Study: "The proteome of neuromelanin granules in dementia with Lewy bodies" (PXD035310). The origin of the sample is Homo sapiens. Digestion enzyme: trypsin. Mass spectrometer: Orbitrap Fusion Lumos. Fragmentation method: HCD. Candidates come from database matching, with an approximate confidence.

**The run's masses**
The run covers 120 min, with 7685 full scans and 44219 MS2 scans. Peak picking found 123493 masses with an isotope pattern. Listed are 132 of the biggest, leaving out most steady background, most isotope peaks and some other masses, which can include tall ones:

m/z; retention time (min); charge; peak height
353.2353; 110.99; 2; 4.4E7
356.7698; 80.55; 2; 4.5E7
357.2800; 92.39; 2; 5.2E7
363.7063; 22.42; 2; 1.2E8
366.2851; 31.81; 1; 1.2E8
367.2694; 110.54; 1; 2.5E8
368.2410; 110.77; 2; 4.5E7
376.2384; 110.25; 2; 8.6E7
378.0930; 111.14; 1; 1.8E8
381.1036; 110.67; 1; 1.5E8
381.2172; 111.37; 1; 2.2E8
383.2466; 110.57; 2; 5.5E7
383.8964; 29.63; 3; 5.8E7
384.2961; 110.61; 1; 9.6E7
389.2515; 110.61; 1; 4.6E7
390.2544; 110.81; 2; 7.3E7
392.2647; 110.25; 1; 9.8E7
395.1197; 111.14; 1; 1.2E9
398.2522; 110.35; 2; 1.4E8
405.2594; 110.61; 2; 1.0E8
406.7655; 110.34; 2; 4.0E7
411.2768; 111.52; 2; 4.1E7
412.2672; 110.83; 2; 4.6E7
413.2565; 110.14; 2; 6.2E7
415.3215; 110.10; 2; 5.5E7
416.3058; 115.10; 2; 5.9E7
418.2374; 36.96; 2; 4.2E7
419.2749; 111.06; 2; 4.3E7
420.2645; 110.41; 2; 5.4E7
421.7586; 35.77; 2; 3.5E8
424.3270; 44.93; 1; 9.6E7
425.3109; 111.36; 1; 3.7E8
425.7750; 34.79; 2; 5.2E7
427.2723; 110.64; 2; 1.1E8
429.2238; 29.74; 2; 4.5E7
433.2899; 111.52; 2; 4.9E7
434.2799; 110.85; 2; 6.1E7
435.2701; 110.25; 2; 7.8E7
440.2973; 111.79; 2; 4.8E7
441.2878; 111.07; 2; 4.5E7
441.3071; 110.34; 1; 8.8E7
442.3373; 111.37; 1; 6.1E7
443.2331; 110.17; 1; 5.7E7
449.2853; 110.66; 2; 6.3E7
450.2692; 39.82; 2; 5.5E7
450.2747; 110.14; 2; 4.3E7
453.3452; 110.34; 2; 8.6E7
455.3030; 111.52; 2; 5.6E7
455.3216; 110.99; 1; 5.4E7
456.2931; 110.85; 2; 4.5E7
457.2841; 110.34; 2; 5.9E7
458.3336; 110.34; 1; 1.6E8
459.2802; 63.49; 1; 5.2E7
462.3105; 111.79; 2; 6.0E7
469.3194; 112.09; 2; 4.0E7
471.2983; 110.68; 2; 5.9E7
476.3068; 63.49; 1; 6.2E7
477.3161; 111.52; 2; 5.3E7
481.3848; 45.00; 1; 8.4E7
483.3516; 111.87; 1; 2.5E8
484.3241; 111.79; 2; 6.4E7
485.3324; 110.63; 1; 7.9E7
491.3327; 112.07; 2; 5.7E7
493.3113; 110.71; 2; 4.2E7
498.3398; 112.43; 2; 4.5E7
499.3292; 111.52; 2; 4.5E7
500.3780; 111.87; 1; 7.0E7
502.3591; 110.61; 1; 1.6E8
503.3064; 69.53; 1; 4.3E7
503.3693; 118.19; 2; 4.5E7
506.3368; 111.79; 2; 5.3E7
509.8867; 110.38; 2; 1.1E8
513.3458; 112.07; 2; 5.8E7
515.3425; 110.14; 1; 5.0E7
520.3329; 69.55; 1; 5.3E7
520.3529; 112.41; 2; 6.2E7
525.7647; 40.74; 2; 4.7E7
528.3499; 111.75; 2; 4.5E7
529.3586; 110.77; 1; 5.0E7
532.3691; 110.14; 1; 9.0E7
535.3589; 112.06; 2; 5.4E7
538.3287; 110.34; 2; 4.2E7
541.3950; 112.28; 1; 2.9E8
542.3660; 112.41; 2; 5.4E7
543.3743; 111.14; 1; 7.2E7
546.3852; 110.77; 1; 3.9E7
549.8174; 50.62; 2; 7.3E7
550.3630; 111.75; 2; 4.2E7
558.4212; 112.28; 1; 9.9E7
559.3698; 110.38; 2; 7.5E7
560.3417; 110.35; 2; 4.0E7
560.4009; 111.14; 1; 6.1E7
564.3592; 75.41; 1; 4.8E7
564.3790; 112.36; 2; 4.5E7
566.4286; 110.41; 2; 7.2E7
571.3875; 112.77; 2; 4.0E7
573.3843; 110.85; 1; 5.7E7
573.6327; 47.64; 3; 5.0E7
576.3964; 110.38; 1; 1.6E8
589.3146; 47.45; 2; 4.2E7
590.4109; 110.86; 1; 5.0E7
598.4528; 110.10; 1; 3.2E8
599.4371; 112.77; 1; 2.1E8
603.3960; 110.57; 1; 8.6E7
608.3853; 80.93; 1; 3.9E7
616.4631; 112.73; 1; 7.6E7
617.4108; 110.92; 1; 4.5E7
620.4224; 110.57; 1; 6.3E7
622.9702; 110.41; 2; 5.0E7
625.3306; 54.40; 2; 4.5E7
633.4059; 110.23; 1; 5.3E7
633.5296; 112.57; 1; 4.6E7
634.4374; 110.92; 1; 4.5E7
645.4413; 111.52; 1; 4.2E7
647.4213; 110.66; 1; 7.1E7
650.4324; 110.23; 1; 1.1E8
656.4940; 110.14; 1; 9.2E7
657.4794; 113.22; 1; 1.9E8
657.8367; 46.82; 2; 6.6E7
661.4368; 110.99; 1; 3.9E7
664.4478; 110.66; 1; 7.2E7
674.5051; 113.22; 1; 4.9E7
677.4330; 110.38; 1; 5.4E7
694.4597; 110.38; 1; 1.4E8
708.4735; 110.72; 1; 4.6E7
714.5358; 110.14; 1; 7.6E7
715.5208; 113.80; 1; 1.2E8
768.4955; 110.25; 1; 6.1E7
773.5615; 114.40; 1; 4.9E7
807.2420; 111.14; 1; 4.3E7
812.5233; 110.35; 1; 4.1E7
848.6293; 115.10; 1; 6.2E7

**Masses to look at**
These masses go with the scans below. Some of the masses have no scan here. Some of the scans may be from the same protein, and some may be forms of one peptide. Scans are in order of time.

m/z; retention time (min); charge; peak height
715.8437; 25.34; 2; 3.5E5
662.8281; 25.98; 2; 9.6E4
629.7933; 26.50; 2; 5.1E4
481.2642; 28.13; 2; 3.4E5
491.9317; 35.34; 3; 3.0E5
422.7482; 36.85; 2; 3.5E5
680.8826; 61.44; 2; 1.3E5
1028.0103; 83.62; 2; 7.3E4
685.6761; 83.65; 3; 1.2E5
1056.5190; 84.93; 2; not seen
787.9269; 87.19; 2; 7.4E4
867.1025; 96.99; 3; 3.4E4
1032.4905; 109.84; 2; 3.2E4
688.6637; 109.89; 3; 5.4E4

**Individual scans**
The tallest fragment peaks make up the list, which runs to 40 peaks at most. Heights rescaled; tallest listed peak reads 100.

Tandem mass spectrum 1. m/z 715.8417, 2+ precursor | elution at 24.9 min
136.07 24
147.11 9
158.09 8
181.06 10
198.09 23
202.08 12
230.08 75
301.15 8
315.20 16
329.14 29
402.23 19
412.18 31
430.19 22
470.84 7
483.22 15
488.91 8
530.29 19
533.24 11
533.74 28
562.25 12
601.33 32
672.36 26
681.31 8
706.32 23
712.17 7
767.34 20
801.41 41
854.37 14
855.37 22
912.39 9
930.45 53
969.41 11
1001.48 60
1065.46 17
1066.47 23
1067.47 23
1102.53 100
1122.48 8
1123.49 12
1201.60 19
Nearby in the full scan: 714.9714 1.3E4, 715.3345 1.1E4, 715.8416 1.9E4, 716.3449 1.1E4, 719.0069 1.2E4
First choice: [+57.0215]-GDVTAEEAAGASPAK
Probability correct: 70%
From: MARCKS-related protein (MARCKSL1, P49006), if the peptide is right
Annotated peaks:
mz,ion
147.11,y1
202.08,a2
230.08,b2
301.15,a3
315.20,y3
329.14,b3
402.23,y4
412.18,b4-18
430.19,b4
483.22,b5-18
530.29,y6
601.33,y7
672.36,y8
801.41,y9
930.45,y10
1001.48,y11
1102.53,y12
1201.60,y13

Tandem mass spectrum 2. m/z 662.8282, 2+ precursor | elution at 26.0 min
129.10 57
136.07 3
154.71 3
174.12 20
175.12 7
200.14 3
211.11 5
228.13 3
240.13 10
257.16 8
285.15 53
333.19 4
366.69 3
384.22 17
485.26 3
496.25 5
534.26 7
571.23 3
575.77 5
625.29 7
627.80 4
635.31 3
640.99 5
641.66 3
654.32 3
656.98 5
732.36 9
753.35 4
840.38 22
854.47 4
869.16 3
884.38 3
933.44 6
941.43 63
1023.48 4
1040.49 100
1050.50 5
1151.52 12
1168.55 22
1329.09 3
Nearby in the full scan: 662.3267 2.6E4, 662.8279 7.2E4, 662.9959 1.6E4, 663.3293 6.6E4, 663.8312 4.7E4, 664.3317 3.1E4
First choice: [+57.0215]-VQVTSQEYSAR
Probability correct: 85%
From: Contactin-1 (CNTN1, Q12860)
Annotated peaks:
mz,ion
129.10,a1
136.07,imm. Y
175.12,y1
200.14,int QV-28
228.13,int QV
257.16,a2
285.15,b2
333.19,y3
384.22,b3
485.26,b4
496.25,y4
575.77,y10-18^2+
625.29,y5
654.32,parent-17^2+
753.35,y6
840.38,y7
941.43,y8
1040.49,y9
1151.52,y10-17
1168.55,y10

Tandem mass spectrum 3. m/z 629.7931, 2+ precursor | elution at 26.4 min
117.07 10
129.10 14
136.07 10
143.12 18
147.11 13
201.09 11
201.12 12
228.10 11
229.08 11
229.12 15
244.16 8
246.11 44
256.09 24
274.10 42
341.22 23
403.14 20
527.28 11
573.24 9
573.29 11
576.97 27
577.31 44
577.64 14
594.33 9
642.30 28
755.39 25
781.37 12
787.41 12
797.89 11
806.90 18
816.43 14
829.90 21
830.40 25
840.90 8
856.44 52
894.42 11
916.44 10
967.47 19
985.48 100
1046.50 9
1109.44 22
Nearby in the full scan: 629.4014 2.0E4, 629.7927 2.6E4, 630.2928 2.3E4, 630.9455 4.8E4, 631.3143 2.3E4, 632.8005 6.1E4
First choice: [+57.0215]-SEETLDEGPPK
Probability correct: 55%
Lower-ranked matches: SE[+57.0215]ETLDEGPPK, probability 15%
The site of the modification is ambiguous.
From: Peptidyl-prolyl cis-trans isomerase FKBP3 (FKBP3, Q00688), if the peptide is right
Annotated peaks, taking the likeliest candidate:
mz,ion
117.07,a1
129.10,y1-18
147.11,y1
201.12,int LD-28
229.12,int LD
244.16,y2
246.11,a2
256.09,b2-18
274.10,b2
341.22,y3
403.14,b3
527.28,y5
642.30,y6
755.39,y7
856.44,y8
967.47,y9-18
985.48,y9

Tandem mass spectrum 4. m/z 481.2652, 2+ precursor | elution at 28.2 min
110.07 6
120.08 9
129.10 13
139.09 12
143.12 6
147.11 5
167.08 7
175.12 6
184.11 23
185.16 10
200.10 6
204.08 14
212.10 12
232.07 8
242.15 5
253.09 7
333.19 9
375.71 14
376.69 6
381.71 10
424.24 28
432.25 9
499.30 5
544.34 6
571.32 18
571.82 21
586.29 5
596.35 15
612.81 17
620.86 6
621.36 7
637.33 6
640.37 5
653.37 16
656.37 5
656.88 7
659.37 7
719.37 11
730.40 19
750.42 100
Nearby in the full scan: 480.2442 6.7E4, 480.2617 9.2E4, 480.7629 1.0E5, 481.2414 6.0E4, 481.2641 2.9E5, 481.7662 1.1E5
First choice: [+57.0215]-GPPGPPGGLR
Probability correct: 80%
From: Contactin-1 (CNTN1, Q12860), if the peptide is right
Annotated peaks:
mz,ion
175.12,y1
184.11,a2
212.10,b2
375.71,y8^2+
424.24,y9^2+
499.30,y5
596.35,y6
653.37,y7
750.42,y8

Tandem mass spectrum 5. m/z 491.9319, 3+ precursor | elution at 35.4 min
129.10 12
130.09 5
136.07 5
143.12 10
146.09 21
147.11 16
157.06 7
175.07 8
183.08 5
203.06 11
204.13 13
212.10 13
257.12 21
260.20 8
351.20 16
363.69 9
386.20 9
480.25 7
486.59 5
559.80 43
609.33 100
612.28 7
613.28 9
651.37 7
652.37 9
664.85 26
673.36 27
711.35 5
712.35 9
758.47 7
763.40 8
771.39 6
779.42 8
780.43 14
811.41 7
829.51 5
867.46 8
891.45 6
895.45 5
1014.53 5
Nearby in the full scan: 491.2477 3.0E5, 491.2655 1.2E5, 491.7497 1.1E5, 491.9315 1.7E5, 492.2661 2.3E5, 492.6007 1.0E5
First choice: [+57.0215]-AQVARPGGDTIFGK
Probability correct: 85%
From: Adenosine 5'-monophosphoramidase HINT1 (HINT1, P49773)
Annotated peaks:
mz,ion
129.10,y1-18
130.09,y1-17
147.11,y1
204.13,y2
212.10,int PGG
257.12,b2
351.20,y3
559.80,y11^2+
609.33,y12^2+
664.85,y13-17^2+
673.36,y13^2+
891.45,y9

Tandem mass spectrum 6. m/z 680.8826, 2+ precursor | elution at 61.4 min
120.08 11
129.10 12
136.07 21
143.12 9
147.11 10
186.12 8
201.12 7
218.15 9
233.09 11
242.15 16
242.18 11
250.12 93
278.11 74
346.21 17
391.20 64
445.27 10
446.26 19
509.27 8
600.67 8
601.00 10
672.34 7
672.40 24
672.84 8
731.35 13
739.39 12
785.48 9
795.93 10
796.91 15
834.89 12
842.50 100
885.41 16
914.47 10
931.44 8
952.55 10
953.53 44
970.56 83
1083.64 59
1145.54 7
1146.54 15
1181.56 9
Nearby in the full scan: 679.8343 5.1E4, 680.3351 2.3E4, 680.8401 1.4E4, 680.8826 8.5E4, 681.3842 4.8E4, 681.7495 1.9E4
First choice: NYIQGINLVQAK
Probability correct: 99%
From: Large ribosomal subunit protein bL12m (MRPL12, P52815)
Annotated peaks:
mz,ion
129.10,y1-18
136.07,imm. Y
147.11,y1
201.12,y2-17
218.15,y2
242.15,int IQ
250.12,a2
278.11,b2
346.21,y3
391.20,b3
445.27,y4
672.40,y6
785.48,y7
842.50,y8
953.53,y9-17
970.56,y9
1083.64,y10

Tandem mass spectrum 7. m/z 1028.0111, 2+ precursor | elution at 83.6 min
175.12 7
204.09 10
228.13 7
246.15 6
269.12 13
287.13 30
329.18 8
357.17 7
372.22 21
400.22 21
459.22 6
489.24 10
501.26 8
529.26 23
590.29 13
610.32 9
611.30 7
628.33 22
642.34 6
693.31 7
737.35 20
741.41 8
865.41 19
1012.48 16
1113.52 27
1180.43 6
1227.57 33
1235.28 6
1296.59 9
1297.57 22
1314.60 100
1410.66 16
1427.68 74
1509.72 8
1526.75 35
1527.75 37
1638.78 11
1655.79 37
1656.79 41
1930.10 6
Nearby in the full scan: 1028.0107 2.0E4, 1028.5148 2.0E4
First choice: ATNIEVLSNTFQFTNEAR
Probability correct: 99%
From: Cold shock domain-containing protein E1 (CSDE1, O75534)
Annotated peaks:
mz,ion
175.12,y1
228.13,int NI
246.15,y2
269.12,b3-18
287.13,b3
329.18,int TNI
357.17,int NIE
372.22,a4
400.22,b4
489.24,y4
501.26,a5
529.26,b5
590.29,y5
610.32,b6-18
611.30,b6-17
628.33,b6
737.35,y6
741.41,b7
865.41,y7
1012.48,y8
1113.52,y9
1227.57,y10
1296.59,y11-18
1297.57,y11-17
1314.60,y11
1410.66,y12-17
1427.68,y12
1509.72,y13-17
1526.75,y13
1527.75,y13 iso1
1638.78,y14-17
1655.79,y14
1656.79,y14 iso1

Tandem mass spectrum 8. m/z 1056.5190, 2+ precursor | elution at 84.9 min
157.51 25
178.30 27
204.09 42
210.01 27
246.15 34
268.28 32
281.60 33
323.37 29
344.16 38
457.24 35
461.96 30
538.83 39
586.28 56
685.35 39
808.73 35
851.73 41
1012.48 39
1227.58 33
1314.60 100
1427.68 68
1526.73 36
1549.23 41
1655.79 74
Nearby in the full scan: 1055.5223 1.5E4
First choice: [+57.0215]-ATNIEVLSNTFQFTNEAR
Probability correct: 35%
From: Cold shock domain-containing protein E1 (CSDE1, O75534), if the peptide is right
Annotated peaks:
mz,ion
246.15,y2
344.16,b3
457.24,b4
586.28,b5
685.35,b6
1012.48,y8
1227.58,y10
1314.60,y11
1427.68,y12
1526.73,y13
1655.79,y14

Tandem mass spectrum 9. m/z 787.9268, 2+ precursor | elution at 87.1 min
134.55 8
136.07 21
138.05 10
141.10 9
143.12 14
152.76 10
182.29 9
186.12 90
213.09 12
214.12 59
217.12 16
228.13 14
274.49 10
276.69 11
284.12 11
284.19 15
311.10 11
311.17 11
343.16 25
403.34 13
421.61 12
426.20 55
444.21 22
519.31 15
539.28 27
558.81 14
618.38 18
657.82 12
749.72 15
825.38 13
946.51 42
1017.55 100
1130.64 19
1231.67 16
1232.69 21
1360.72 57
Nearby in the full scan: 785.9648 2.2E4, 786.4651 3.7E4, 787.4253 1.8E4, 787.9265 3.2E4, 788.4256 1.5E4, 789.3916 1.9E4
First choice: no peptide assigned

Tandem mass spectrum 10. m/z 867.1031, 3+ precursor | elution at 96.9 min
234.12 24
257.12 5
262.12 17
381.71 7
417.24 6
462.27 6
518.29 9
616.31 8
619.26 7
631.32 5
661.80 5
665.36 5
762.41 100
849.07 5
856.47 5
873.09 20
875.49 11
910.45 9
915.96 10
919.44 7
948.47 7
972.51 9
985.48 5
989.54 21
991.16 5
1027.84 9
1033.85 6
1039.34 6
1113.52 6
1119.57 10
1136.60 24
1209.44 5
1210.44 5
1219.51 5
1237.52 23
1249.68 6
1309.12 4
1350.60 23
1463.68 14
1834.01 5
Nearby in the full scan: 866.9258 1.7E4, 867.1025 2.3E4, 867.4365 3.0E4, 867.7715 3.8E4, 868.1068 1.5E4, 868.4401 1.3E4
First choice: SKFVESDADEELLFNIPFTGNVK
Probability correct: 90%
From: PITH domain-containing protein 1 (PITHD1, Q9GZP4)
Annotated peaks:
mz,ion
234.12,int FN-28
262.12,int FN
381.71,y7^2+
417.24,y4
462.27,b4
518.29,y5
616.31,int PFTGNV
619.26,b11^2+
665.36,y6
762.41,y7
875.49,y8
919.44,b16^2+
972.51,y9-17
989.54,y9
1119.57,y10-17
1136.60,y10
1219.51,b11-18
1237.52,b11
1249.68,y11
1350.60,b12
1463.68,b13

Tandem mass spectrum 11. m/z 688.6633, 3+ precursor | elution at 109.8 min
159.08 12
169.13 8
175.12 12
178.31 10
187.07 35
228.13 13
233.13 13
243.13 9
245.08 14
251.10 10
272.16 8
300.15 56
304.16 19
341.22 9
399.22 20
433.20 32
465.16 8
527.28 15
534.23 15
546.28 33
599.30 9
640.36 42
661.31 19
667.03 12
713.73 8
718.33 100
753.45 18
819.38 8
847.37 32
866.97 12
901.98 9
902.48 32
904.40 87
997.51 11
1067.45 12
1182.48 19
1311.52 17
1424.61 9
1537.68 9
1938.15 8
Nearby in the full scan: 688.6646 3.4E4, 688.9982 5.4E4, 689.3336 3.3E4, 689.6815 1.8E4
First choice: DALVQLIEDYGEGDIEER
Probability correct: 99%
From: Purine-rich element-binding protein gamma (PURG, Q9UJV8)
Annotated peaks:
mz,ion
159.08,a2
175.12,y1
187.07,b2
228.13,int VQ
243.13,int IE
245.08,int ED
272.16,a3
300.15,b3
304.16,y2
341.22,int LVQ
399.22,b4
433.20,y3
465.16,int EDYG
527.28,b5
534.23,y9^2+
546.28,y4
640.36,b6
661.31,y5
718.33,y6
753.45,b7
847.37,y7
904.40,y8
997.51,b9
1067.45,y9
1182.48,y10
1311.52,y11
1424.61,y12
1537.68,y13

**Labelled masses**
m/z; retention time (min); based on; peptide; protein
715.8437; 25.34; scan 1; [+57.0215]-GDVTAEEAAGASPAK (uncertain); MARCKSL1, if the peptide is right
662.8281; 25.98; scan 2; [+57.0215]-VQVTSQEYSAR; CNTN1
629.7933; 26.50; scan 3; [+57.0215]-SEETLDEGPPK (uncertain); FKBP3, if the peptide is right
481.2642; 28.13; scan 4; [+57.0215]-GPPGPPGGLR (uncertain); CNTN1, if the peptide is right
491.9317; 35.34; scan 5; [+57.0215]-AQVARPGGDTIFGK; HINT1
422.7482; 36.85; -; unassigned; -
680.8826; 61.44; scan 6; NYIQGINLVQAK; MRPL12
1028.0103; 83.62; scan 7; ATNIEVLSNTFQFTNEAR; CSDE1
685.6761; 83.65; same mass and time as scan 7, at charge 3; ATNIEVLSNTFQFTNEAR; CSDE1
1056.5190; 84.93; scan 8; [+57.0215]-ATNIEVLSNTFQFTNEAR (only a guess); CSDE1, if the peptide is right
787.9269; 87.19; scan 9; unassigned; -
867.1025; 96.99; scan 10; SKFVESDADEELLFNIPFTGNVK; PITHD1
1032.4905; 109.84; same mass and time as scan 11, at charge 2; DALVQLIEDYGEGDIEER; PURG
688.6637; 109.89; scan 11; DALVQLIEDYGEGDIEER; PURG